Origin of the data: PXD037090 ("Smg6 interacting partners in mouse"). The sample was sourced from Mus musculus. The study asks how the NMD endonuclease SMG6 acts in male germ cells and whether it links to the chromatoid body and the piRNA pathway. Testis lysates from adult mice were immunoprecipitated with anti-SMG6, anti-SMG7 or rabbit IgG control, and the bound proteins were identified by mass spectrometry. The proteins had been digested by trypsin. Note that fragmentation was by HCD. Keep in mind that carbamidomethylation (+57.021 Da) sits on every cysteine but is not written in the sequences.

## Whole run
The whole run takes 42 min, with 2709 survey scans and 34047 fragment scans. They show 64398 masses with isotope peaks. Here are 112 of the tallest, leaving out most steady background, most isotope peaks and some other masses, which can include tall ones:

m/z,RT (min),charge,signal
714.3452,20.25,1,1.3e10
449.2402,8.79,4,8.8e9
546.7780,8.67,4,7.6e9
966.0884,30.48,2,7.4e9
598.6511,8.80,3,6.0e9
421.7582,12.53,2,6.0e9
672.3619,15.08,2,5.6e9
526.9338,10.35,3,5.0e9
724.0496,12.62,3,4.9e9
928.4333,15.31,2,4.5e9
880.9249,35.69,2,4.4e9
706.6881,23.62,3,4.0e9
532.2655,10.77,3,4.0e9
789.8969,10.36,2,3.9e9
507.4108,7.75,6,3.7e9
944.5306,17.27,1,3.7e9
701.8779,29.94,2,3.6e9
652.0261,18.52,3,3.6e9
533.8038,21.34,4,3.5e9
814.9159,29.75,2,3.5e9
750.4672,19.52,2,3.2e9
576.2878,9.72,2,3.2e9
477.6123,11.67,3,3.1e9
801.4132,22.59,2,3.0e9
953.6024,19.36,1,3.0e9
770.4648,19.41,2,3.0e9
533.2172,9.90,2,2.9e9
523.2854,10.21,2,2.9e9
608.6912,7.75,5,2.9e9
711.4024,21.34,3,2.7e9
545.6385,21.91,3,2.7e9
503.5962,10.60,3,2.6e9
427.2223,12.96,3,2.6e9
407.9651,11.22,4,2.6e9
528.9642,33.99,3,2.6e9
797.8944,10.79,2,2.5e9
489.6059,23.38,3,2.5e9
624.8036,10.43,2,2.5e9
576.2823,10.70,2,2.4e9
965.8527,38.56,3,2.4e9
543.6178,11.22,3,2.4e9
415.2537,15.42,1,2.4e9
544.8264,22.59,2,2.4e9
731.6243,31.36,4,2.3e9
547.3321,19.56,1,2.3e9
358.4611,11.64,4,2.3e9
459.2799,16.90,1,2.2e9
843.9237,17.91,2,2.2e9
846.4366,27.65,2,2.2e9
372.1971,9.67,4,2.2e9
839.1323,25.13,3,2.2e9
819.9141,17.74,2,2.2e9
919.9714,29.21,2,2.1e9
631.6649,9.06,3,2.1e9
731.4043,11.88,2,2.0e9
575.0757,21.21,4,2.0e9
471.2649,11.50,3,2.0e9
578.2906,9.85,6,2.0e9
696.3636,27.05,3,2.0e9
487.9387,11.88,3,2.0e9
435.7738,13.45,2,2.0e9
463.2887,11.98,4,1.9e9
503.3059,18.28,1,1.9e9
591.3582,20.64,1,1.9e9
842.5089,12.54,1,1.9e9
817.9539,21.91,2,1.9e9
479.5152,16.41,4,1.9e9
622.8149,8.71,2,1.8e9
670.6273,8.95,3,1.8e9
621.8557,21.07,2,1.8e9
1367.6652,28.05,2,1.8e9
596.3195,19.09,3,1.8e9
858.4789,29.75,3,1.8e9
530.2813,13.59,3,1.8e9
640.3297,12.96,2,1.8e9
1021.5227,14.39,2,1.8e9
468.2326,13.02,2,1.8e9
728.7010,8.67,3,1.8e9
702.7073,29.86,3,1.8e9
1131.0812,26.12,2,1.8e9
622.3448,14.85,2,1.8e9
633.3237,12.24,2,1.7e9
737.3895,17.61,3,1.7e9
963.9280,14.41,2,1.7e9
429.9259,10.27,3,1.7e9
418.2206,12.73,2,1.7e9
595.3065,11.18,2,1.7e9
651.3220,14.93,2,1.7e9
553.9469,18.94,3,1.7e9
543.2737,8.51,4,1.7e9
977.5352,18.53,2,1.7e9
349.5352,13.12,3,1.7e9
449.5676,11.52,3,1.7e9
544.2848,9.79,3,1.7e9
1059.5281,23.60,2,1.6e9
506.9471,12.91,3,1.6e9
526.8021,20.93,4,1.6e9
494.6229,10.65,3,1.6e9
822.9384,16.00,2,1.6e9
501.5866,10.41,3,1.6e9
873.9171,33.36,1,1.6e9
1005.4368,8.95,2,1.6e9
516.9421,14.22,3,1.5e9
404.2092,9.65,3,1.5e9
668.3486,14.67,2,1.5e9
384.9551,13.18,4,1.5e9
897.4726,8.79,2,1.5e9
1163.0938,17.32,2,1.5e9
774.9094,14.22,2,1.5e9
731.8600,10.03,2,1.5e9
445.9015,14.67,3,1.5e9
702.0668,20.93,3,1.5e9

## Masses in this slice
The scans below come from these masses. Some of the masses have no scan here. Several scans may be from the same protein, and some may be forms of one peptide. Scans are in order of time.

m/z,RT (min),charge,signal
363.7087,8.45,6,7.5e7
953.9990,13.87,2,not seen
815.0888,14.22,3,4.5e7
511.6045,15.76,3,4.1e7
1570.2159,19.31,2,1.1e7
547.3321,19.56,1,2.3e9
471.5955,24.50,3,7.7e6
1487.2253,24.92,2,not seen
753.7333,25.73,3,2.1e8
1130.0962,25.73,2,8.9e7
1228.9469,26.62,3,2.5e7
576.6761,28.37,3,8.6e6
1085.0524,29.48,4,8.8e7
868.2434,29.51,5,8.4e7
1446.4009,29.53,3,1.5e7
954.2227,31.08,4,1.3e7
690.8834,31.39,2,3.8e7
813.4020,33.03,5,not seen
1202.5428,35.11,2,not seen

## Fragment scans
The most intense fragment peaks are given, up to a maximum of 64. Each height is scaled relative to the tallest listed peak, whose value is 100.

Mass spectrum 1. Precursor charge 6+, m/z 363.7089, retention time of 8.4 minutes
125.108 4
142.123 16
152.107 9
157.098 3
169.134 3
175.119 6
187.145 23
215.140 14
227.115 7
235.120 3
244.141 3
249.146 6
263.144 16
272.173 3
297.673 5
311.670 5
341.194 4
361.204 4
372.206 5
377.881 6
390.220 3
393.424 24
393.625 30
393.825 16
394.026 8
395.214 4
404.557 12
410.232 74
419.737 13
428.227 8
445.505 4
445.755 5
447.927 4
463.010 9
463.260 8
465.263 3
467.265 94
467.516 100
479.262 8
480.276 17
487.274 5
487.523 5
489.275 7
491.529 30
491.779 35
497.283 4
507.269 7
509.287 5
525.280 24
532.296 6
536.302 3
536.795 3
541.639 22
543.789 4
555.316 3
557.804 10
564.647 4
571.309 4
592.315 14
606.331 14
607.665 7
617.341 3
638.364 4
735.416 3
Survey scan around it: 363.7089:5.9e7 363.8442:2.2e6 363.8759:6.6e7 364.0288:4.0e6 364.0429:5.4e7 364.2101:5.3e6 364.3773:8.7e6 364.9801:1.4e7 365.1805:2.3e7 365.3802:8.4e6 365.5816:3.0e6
Proposed peptide: LTPSRPSPLPHRPR(me2)GGGGGPR
Confidence: 60%
Not ruled out: LTPSRPSPLPHR(me2)PRGGGGGPR 10%; LTPSR(me2)PSPLPHRPRGGGGGPR 5%; something else 25%
The doubt is over which residue is modified.
Fragment assignments for the first candidate:
- 175.119: y1
- 187.145: a2
- 215.140: b2
- 272.173: y2
- 341.194: int PSR
- 361.204: b7-H2O 2+
- 377.881: y11 3+
- 410.232: y12 3+
- 419.737: y9 2+
- 428.227: int SRPS
- 447.927: y13 3+
- 480.276: y14 3+
- 489.275: y10-NH3 2+
- 509.287: y15 3+
- 525.280: int PSRPS
- 541.639: y16 3+
- 557.804: y11-NH3 2+
- 606.331: y12-NH3 2+

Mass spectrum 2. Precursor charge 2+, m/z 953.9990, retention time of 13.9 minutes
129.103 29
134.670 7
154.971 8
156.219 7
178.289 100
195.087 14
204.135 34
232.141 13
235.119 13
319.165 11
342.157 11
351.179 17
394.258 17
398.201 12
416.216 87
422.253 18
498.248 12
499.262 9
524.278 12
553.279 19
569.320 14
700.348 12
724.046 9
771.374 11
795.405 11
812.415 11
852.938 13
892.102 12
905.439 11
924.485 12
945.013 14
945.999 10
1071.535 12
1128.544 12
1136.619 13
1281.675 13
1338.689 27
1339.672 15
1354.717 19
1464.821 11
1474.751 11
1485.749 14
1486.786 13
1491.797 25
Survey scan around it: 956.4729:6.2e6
Proposed peptide: VKGHFGPINSVAFHPDGK
Confidence: 99%
Not ruled out: none
Fragment assignments:
- 129.103: y1-H2O
- 195.087: int GH
- 204.135: y2
- 235.119: int HP
- 319.165: y3
- 342.157: int GHF
- 394.258: a4
- 398.201: y4-H2O
- 416.216: y4
- 422.253: b4
- 553.279: y5
- 569.320: b5
- 700.348: y6
- 771.374: y7
- 945.013: prec-H2O 2+
- 1071.535: y10
- 1136.619: b11
- 1281.675: y12
- 1338.689: y13
- 1354.717: b13
- 1474.751: b14-NH3
- 1485.749: y14
- 1491.797: b14

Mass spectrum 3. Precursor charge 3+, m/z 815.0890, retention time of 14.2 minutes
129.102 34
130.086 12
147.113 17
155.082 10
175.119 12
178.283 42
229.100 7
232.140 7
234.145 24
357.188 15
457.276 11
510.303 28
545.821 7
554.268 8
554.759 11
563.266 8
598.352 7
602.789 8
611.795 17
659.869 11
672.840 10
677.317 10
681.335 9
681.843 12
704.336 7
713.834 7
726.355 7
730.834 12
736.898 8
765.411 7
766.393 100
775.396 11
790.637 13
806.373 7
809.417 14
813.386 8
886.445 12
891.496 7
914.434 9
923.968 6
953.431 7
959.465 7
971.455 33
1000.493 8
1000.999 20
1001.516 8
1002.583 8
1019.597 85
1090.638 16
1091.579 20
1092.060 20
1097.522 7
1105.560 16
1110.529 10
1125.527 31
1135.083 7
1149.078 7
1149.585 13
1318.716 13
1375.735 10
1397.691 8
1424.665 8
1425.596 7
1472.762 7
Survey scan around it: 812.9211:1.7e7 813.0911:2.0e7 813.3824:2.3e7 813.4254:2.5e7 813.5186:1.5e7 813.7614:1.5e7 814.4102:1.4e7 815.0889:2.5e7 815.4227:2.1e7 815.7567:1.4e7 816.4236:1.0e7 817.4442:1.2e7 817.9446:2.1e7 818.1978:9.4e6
Proposed peptide: AERPGTNSTGPGPMAPPRAPGPLSK
Confidence: 99%
Not ruled out: none
Fragment assignments:
- 129.102: y1-H2O
- 130.086: y1-NH3
- 147.113: y1
- 155.082: int PG
- 229.100: int PM
- 234.145: y2
- 357.188: b3
- 510.303: y10 2+
- 545.821: y11 2+
- 554.268: b12-H2O 2+
- 554.759: b12-NH3 2+
- 563.266: b12 2+
- 598.352: y6
- 602.789: b13-H2O 2+
- 611.795: b13 2+
- 659.869: y13 2+
- 677.317: b14 2+
- 726.355: b7
- 736.898: y15 2+
- 765.411: y16 2+
- 809.417: prec-NH3 3+
- 813.386: b8
- 914.434: b9
- 971.455: b10
- 1000.493: b21 2+
- 1002.583: y10-NH3
- 1019.597: y10
- 1090.638: y11
- 1105.560: b23 2+
- 1125.527: b12
- 1149.078: b24 2+
- 1149.585: b24 2+ isotope
- 1318.716: y13
- 1375.735: y14
- 1424.665: b15

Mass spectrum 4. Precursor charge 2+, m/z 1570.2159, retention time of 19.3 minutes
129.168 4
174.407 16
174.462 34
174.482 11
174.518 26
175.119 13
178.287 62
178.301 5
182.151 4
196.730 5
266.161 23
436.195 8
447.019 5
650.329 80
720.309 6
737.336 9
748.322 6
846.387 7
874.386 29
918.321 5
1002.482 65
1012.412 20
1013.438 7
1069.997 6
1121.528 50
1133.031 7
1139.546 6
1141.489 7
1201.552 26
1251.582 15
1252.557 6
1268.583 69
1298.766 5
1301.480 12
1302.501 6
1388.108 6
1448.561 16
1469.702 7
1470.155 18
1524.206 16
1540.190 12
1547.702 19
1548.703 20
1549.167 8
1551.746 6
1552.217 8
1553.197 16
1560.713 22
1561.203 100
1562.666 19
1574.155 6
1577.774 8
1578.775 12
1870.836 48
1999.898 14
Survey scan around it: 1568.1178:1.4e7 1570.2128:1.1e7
Proposed peptide: TVYCNVHKHEPLVLFCESCDTLTCR isolated at M+1
Confidence: 99%
Not ruled out: none
Fragment assignments:
- 175.119: y1
- 266.161: int HK
- 436.195: y3
- 650.329: y5
- 720.309: b6-NH3
- 737.336: b6
- 748.322: y6-NH3
- 846.387: a7
- 874.386: b7
- 1002.482: b8
- 1012.412: y8
- 1121.528: b9-H2O
- 1133.031: y18 2+
- 1139.546: b9
- 1201.552: y19 2+
- 1251.582: b10-NH3
- 1268.583: b10
- 1301.480: y10
- 1388.108: y22 2+
- 1448.561: y11
- 1560.713: prec-H2O 2+
- 1561.203: prec-NH3 2+
- 1577.774: b13
- 1578.775: b13 isotope
- 1870.836: y15
- 1999.898: y16

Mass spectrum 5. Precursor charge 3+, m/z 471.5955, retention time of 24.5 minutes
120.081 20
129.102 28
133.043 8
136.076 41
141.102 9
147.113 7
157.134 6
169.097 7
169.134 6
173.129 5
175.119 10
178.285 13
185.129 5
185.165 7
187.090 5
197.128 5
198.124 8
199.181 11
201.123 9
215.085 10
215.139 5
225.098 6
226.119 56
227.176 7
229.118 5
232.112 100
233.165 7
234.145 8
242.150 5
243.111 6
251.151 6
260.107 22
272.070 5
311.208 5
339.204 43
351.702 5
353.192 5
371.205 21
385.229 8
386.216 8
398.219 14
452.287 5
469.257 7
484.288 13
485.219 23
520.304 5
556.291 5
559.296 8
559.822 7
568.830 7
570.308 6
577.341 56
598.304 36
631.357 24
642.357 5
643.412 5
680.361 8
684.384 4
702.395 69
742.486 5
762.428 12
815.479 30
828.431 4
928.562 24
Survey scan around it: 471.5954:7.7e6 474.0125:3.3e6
Proposed peptide: CVPQIIAFLHSK
Confidence: 99%
Not ruled out: none
Fragment assignments:
- 120.081: immonium F
- 129.102: y1-H2O
- 133.043: a1
- 147.113: y1
- 157.134: int IA-CO
- 169.134: int VP-CO
- 185.129: int IA
- 197.128: int VP
- 198.124: int PQ-CO
- 199.181: int II-CO
- 225.098: int HS
- 226.119: int PQ
- 227.176: int II
- 232.112: a2
- 234.145: y2
- 242.150: int QI
- 251.151: int LH
- 260.107: b2
- 339.204: int PQI
- 351.702: y6 2+
- 353.192: y3-H2O
- 371.205: y3
- 385.229: y10 3+
- 398.219: int FLH
- 452.287: int PQII
- 469.257: int AFLH
- 484.288: y4
- 485.219: b4
- 520.304: y9-NH3 2+
- 568.830: y10-NH3 2+
- 570.308: a5
- 577.341: y10 2+
- 598.304: b5
- 631.357: y5
- 684.384: y6-H2O
- 702.395: y6
- 815.479: y7
- 928.562: y8

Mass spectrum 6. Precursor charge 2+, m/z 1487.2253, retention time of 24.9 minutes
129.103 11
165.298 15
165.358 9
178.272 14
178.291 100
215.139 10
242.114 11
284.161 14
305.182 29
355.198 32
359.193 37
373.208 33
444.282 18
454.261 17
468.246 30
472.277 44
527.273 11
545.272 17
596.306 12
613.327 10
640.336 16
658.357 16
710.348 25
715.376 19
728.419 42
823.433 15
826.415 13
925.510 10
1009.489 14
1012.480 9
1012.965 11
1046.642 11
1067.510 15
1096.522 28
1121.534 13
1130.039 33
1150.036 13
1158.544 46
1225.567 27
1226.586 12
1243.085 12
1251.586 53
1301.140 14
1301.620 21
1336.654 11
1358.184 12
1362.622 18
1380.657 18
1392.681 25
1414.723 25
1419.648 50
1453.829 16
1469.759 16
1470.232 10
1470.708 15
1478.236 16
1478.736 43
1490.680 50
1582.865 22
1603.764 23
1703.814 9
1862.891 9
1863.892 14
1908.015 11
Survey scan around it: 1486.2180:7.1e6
Proposed peptide: ITSAVWGPLGECVIAGHESGELNQYSAK
Confidence: 99%
Not ruled out: none
Fragment assignments:
- 129.103: y1-H2O
- 215.139: b2
- 284.161: b3-H2O
- 305.182: y3
- 355.198: b4-H2O
- 359.193: int TSAV
- 373.208: b4
- 444.282: a5
- 454.261: b5-H2O
- 468.246: y4
- 472.277: b5
- 596.306: y5
- 640.336: b6-H2O
- 658.357: b6
- 710.348: y6
- 715.376: b7
- 823.433: y7
- 925.510: b9
- 1009.489: y9
- 1096.522: y10
- 1121.534: y21-NH3 2+
- 1130.039: y21 2+
- 1150.036: y22-NH3 2+
- 1158.544: y22 2+
- 1225.567: y11
- 1243.085: y23-NH3 2+
- 1251.586: y23 2+
- 1301.140: y24 2+
- 1336.654: y25 2+
- 1362.622: y12
- 1419.648: y13
- 1478.236: prec-H2O 2+
- 1478.736: prec-NH3 2+
- 1490.680: y14
- 1603.764: y15
- 1862.891: y17
- 1863.892: y17 isotope

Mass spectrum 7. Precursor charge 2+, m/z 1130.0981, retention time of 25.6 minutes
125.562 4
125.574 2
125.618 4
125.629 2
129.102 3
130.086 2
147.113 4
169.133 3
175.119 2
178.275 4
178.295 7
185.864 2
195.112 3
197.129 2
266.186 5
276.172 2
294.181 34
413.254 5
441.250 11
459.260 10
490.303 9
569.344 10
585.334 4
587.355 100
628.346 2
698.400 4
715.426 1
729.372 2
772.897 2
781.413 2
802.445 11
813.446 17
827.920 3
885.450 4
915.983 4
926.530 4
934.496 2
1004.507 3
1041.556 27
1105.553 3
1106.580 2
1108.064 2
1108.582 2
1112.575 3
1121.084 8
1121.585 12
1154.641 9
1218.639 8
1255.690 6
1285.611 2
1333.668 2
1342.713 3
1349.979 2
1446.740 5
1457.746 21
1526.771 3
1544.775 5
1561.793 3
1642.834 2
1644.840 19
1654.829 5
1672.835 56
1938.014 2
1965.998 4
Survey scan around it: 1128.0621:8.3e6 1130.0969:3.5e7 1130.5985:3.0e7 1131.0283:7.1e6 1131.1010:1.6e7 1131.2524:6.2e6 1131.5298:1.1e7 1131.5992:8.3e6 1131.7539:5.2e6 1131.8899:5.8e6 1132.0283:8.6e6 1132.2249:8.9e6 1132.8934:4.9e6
Proposed peptide: VSLERLDLDLTSDSQPPVFK
Confidence: 99%
Not ruled out: none
Fragment assignments:
- 129.102: y1-H2O
- 130.086: y1-NH3
- 147.113: y1
- 169.133: int PV-CO
- 195.112: int PP
- 197.129: int PV
- 276.172: y2-H2O
- 294.181: y2
- 441.250: int PPVF
- 490.303: y4
- 585.334: b5
- 587.355: y5
- 628.346: b11 2+
- 729.372: b13 2+
- 772.897: b14 2+
- 802.445: y7
- 813.446: b7
- 827.920: b15-H2O 2+
- 885.450: b16 2+
- 915.983: y16 2+
- 926.530: b8
- 1004.507: y9
- 1041.556: b9
- 1105.553: y10
- 1121.084: prec-H2O 2+
- 1121.585: prec-NH3 2+
- 1154.641: b10
- 1218.639: y11
- 1255.690: b11
- 1333.668: y12
- 1342.713: b12
- 1446.740: y13
- 1457.746: b13
- 1526.771: b14-H2O
- 1544.775: b14
- 1644.840: a15
- 1654.829: b15-H2O
- 1672.835: b15
- 1938.014: a18
- 1965.998: b18

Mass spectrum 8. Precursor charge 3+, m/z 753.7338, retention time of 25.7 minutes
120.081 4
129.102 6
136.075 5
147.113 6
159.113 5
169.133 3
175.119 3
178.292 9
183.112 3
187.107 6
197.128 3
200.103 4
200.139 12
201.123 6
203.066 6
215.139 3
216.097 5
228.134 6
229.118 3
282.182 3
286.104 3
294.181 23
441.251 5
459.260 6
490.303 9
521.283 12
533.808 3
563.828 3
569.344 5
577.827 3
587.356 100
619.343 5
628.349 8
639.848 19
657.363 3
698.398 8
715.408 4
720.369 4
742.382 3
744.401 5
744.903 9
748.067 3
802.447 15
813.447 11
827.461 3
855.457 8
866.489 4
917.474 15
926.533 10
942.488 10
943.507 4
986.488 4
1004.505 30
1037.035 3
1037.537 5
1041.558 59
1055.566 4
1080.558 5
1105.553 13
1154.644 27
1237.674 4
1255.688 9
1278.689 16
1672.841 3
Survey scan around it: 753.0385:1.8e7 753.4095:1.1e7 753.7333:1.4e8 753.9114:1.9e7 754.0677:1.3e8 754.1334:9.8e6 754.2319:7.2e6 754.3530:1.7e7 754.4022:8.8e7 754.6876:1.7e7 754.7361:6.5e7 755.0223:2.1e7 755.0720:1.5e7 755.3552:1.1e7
Same neutral mass as scan 7, in a different charge state and at about the same time. Recurring here: scan 7's b15, y1, y2, y4, y5, y7, y9 and y10.
Proposed peptide: VSLERLDLDLTSDSQPPVFK
Confidence: 99%
Not ruled out: none
Fragment assignments:
- 120.081: immonium F
- 129.102: y1-H2O
- 147.113: y1
- 159.113: a2
- 183.112: int SL-H2O
- 187.107: b2
- 197.128: y3 2+
- 201.123: int SL
- 203.066: int SD
- 215.139: int LT
- 216.097: int SQ
- 229.118: int LD
- 282.182: b3-H2O
- 294.181: y2
- 441.251: int PPVF
- 490.303: y4
- 521.283: b9 2+
- 577.827: b10 2+
- 587.356: y5
- 619.343: b11-H2O 2+
- 628.349: b11 2+
- 715.408: y6
- 720.369: b13-H2O 2+
- 802.447: y7
- 813.447: b7
- 917.474: y8
- 926.533: b8
- 986.488: y9-H2O
- 1004.505: y9
- 1041.558: b9
- 1080.558: y19 2+
- 1105.553: y10
- 1154.644: b10
- 1237.674: b11-H2O
- 1255.688: b11
- 1672.841: b15

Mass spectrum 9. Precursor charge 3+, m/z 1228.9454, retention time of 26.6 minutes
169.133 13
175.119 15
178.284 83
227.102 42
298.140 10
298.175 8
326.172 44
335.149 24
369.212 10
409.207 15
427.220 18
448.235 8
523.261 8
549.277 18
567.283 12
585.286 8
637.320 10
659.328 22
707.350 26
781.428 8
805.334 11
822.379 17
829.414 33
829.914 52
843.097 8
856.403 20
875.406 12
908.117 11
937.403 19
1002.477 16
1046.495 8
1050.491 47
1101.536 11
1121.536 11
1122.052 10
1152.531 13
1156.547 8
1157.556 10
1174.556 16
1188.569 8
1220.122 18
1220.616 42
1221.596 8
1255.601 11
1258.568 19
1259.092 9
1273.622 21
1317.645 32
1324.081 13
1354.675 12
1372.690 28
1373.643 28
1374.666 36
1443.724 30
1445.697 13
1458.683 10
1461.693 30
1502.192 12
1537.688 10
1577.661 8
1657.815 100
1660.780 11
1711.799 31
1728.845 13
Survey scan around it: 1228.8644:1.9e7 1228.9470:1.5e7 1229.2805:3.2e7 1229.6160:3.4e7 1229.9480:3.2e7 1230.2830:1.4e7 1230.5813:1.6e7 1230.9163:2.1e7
Proposed peptide: LASPSGSTSSGLEVVAPEVTSAPVSGPGILDDSATICR
Confidence: 99%
Not ruled out: none
Fragment assignments:
- 175.119: y1
- 227.102: int PE
- 298.140: int APE
- 326.172: int PEV
- 335.149: y2
- 369.212: b4
- 427.220: int PEVT
- 448.235: y3
- 549.277: y4
- 585.286: int PEVTSA
- 659.328: y12 2+
- 707.350: y6
- 822.379: y7
- 829.414: y16 2+
- 829.914: y16 2+ isotope
- 875.406: b10
- 937.403: y8
- 1050.491: y9
- 1121.536: y22 2+
- 1156.547: b13-H2O
- 1157.556: b13-H2O isotope
- 1174.556: b13
- 1255.601: b14-H2O
- 1273.622: b14
- 1317.645: y12
- 1354.675: b15-H2O
- 1372.690: b15
- 1374.666: y13
- 1443.724: b16
- 1461.693: y14
- 1657.815: y16
- 1728.845: y17

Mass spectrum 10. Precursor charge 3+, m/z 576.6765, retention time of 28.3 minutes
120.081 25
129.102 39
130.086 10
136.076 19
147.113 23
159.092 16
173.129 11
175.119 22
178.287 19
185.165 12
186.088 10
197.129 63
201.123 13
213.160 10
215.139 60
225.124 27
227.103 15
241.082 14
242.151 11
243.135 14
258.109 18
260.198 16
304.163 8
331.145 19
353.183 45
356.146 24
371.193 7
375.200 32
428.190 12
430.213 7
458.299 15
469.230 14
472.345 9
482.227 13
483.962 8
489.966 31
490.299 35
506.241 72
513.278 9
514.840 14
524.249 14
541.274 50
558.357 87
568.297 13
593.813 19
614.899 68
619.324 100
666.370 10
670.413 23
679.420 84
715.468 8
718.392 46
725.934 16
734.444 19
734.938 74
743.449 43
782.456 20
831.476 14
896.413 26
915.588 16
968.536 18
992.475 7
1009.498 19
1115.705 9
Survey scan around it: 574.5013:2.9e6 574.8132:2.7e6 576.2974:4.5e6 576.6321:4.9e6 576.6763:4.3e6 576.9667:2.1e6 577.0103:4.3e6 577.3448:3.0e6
Proposed peptide: ELQELSLSIKDLVLK
Confidence: 99%
Not ruled out: none
Fragment assignments:
- 129.102: y1-H2O
- 130.086: y1-NH3
- 147.113: y1
- 173.129: int LS-CO
- 185.165: int LV-CO
- 201.123: int LS
- 213.160: int LV
- 215.139: a2
- 225.124: b2-H2O
- 242.151: int LQ
- 243.135: b2
- 258.109: int QE
- 260.198: y2
- 353.183: b3-H2O
- 371.193: b3
- 458.299: y8 2+
- 482.227: b4-H2O
- 514.840: y9 2+
- 558.357: y10 2+
- 614.899: y11 2+
- 670.413: y12-H2O 2+
- 679.420: y12 2+
- 715.468: y6
- 734.444: y13-H2O 2+
- 734.938: y13-NH3 2+
- 743.449: y13 2+
- 782.456: b14-H2O 2+
- 915.588: y8
- 1115.705: y10
Another precursor seems to contribute: ANQNIPEELVLMAER (3+, m/z 576.30): y1 175.119, b2 186.088, y2 304.163, y3 375.200, b4 428.190, y4 506.241, b5 541.274, y5 619.324, y6 718.392, y7 831.476, b8 896.413, b9 1009.498

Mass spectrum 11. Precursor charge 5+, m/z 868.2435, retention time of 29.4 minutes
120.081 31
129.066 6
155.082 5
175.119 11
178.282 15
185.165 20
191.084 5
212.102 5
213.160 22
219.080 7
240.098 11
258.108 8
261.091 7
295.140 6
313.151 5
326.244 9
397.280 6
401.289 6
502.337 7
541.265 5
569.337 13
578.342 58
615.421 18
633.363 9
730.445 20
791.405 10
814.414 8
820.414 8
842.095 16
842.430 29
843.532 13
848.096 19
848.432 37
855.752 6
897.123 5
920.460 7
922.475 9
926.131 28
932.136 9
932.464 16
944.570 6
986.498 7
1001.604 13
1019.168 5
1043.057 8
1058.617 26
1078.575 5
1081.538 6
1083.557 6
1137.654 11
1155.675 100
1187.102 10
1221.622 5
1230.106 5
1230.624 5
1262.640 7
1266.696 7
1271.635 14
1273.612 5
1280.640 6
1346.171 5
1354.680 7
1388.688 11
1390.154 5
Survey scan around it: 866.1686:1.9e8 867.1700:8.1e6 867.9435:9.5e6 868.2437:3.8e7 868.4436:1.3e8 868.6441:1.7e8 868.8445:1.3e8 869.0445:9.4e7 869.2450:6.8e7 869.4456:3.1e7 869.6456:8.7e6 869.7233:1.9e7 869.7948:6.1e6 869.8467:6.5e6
Proposed peptide: VLLALFCHEPCRPLHQLATDSTFSMEQPGGTLDLTLIR
Confidence: 99%
Not ruled out: none
Fragment assignments:
- 120.081: immonium F
- 155.082: int PG
- 175.119: y1
- 185.165: a2
- 191.084: int SM-CO
- 212.102: int PGG
- 213.160: b2
- 219.080: int SM
- 240.098: int EQ-H2O
- 258.108: int EQ
- 261.091: int ME
- 313.151: int PGGT
- 326.244: b3
- 397.280: b4
- 401.289: y3
- 502.337: y4
- 541.265: int PGGTLD
- 569.337: y11-H2O 2+
- 578.342: y11 2+
- 615.421: y5
- 633.363: y12-H2O 2+
- 730.445: y6
- 791.405: b20 3+
- 820.414: b21 3+
- 843.532: y7
- 848.432: y37 5+
- 922.475: b15 2+
- 932.136: b24 3+
- 932.464: b24 3+ isotope
- 944.570: y8
- 986.498: b16 2+
- 1001.604: y9
- 1043.057: b17 2+
- 1058.617: y10
- 1078.575: b18 2+
- 1083.557: b9
- 1137.654: y11-H2O
- 1155.675: y11
- 1221.622: b21-NH3 2+
- 1230.106: b21 2+
- 1266.696: y12-NH3
- 1271.635: b22-H2O 2+
- 1280.640: b22 2+
- 1388.688: b24-H2O 2+

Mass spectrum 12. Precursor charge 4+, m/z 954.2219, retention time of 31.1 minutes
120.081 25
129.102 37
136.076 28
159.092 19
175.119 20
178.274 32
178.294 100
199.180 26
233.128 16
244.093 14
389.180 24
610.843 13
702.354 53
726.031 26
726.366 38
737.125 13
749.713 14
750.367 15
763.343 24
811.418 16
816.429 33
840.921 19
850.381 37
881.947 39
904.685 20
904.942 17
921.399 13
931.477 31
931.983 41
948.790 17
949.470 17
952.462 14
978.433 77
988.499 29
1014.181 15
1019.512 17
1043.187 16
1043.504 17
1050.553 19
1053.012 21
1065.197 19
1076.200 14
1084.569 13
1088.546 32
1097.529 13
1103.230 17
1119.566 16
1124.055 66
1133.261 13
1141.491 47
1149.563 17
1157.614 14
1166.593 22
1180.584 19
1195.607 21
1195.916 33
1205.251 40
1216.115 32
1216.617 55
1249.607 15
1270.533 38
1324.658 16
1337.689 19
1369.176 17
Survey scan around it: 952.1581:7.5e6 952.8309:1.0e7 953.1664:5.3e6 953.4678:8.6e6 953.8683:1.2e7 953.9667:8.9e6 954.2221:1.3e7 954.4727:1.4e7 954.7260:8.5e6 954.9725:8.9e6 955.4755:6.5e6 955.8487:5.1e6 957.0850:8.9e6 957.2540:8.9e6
Proposed peptide: STDRVLGAHILGPGAGEMVNEAALALEYGASCEDIAR
Confidence: 99%
Not ruled out: none
Fragment assignments:
- 136.076: immonium Y
- 175.119: y1
- 244.093: int NE
- 610.843: b12 2+
- 702.354: b21 3+
- 726.031: b22 3+
- 726.366: b22 3+ isotope
- 749.713: b23 3+
- 763.343: y6
- 816.429: b17 2+
- 850.381: y7
- 881.947: b18 2+
- 921.399: y8
- 931.477: b19 2+
- 931.983: b19 2+ isotope
- 978.433: y9
- 988.499: b20 2+
- 1050.553: b10
- 1053.012: b21 2+
- 1088.546: b22 2+
- 1124.055: b23 2+
- 1141.491: y10
- 1180.584: b24 2+
- 1216.115: b25 2+
- 1216.617: b25 2+ isotope
- 1270.533: y11

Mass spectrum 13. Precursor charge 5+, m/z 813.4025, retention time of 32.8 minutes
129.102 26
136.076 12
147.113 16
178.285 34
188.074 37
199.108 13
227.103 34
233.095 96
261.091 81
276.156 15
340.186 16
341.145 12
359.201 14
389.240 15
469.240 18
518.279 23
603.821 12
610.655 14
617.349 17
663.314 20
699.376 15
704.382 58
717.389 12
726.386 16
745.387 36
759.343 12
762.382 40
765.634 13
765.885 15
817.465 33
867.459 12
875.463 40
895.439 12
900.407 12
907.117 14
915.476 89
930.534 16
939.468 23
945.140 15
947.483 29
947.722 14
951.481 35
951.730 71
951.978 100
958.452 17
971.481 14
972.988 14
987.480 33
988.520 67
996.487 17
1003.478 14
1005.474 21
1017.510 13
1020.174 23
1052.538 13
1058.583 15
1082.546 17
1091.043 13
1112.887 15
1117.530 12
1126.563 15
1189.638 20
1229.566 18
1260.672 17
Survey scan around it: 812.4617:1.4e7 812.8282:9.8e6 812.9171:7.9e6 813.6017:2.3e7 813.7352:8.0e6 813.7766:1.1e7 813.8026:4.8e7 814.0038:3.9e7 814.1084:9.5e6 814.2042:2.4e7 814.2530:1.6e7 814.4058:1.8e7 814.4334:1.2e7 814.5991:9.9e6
Proposed peptide: MEPENKYLPELMAEKDSLDPSFTHAMQLLSVEIEK
Confidence: 99%
Not ruled out: none
Fragment assignments:
- 129.102: y1-H2O
- 136.076: immonium Y
- 147.113: y1
- 199.108: int EP-CO
- 227.103: int EP
- 233.095: a2
- 261.091: b2
- 276.156: y2
- 340.186: int LPE
- 341.145: int PEN
- 389.240: y3
- 469.240: int PENK
- 518.279: y4
- 610.655: y16 3+
- 617.349: y5
- 699.376: y12 2+
- 704.382: y6
- 745.387: int PENKYL
- 817.465: y7
- 907.117: y24 3+
- 915.476: y16 2+
- 972.988: y17 2+
- 1003.478: b17 2+
- 1005.474: b8
- 1020.174: y27 3+
- 1117.530: b19 2+
- 1189.638: y10
- 1260.672: y11

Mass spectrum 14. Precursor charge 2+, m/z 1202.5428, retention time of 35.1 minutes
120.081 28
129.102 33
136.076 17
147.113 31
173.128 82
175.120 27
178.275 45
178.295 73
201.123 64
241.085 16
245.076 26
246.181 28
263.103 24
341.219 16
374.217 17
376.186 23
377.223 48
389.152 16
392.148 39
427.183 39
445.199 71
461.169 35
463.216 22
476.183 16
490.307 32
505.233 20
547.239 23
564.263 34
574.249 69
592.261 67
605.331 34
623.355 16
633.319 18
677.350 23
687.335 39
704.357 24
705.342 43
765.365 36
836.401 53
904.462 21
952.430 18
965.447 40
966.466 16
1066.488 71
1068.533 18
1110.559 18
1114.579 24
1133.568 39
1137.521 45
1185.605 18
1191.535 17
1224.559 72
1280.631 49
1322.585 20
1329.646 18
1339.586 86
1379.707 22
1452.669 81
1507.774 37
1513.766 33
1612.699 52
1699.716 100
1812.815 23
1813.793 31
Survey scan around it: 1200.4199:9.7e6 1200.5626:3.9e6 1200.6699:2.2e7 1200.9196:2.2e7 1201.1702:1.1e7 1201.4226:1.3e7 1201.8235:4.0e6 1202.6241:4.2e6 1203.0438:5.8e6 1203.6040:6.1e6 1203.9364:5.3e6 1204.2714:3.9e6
Proposed peptide: SIEDFLSCLDSATEACDIMVK
Confidence: 99%
Not ruled out: none
Fragment assignments:
- 120.081: immonium F
- 129.102: y1-H2O
- 147.113: y1
- 173.128: a2
- 201.123: b2
- 245.076: int ED
- 246.181: y2
- 263.103: int DF
- 376.186: int DFL
- 377.223: y3
- 389.152: int CLD
- 427.183: b4-H2O
- 445.199: b4
- 463.216: int DFLS
- 476.183: int SCLD
- 490.307: y4
- 564.263: a5
- 574.249: b5-H2O
- 592.261: b5
- 605.331: y5
- 677.350: a6
- 687.335: b6-H2O
- 705.342: b6
- 765.365: y6
- 836.401: y7
- 965.447: y8
- 1066.488: y9
- 1137.521: y10
- 1224.559: y11
- 1339.586: y12
- 1452.669: y13
- 1612.699: y14
- 1699.716: y15
- 1812.815: y16

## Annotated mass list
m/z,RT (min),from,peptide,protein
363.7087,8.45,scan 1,LTPSRPSPLPHRPR(me2)GGGGGPR (uncertain),"Khdrbs1, if the peptide is right"
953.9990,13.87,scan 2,VKGHFGPINSVAFHPDGK,Eif3i
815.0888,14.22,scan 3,AERPGTNSTGPGPMAPPRAPGPLSK,Trim28
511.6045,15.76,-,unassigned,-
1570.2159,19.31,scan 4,TVYCNVHKHEPLVLFCESCDTLTCR isolated at M+1,Trim28
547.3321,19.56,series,"likely a PEG-type polymer or detergent, in a series with steps of C2H4O",-
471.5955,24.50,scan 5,CVPQIIAFLHSK,Ufl1
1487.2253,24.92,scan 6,ITSAVWGPLGECVIAGHESGELNQYSAK,Eif3i
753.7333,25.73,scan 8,VSLERLDLDLTSDSQPPVFK,Trim28
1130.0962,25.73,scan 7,VSLERLDLDLTSDSQPPVFK,Trim28
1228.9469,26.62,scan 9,LASPSGSTSSGLEVVAPEVTSAPVSGPGILDDSATICR,Trim28
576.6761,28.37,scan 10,ELQELSLSIKDLVLK,Ufl1
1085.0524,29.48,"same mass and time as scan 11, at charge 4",VLLALFCHEPCRPLHQLATDSTFSMEQPGGTLDLTLIR,Trim28
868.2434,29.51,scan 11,VLLALFCHEPCRPLHQLATDSTFSMEQPGGTLDLTLIR,Trim28
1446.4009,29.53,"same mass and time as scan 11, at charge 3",VLLALFCHEPCRPLHQLATDSTFSMEQPGGTLDLTLIR,Trim28
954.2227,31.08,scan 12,STDRVLGAHILGPGAGEMVNEAALALEYGASCEDIAR,Dld
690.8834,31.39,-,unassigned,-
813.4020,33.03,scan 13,MEPENKYLPELMAEKDSLDPSFTHAMQLLSVEIEK,Khdrbs1
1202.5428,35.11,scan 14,SIEDFLSCLDSATEACDIMVK,Ufl1

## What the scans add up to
- Scans 2 and 6: 2 peptides of Eukaryotic translation initiation factor 3 subunit I (Eif3i, Q9QZD9). These scans cover residues 149-176 and 281-298 of its 325 residues.
- Scans 3, 4, 7, 8, 9 and 11: 5 peptides of Transcription intermediary factor 1-beta (Trim28, Q62318). These scans cover residues 207-231, 411-435, 488-507, 592-629 and 707-744 of its 834 residues.
- Scans 5, 10 and 14: 3 peptides of E3 UFM1-protein ligase 1 (Ufl1, Q8CCJ3). These scans cover residues 633-653, 707-718 and 770-784 of its 793 residues.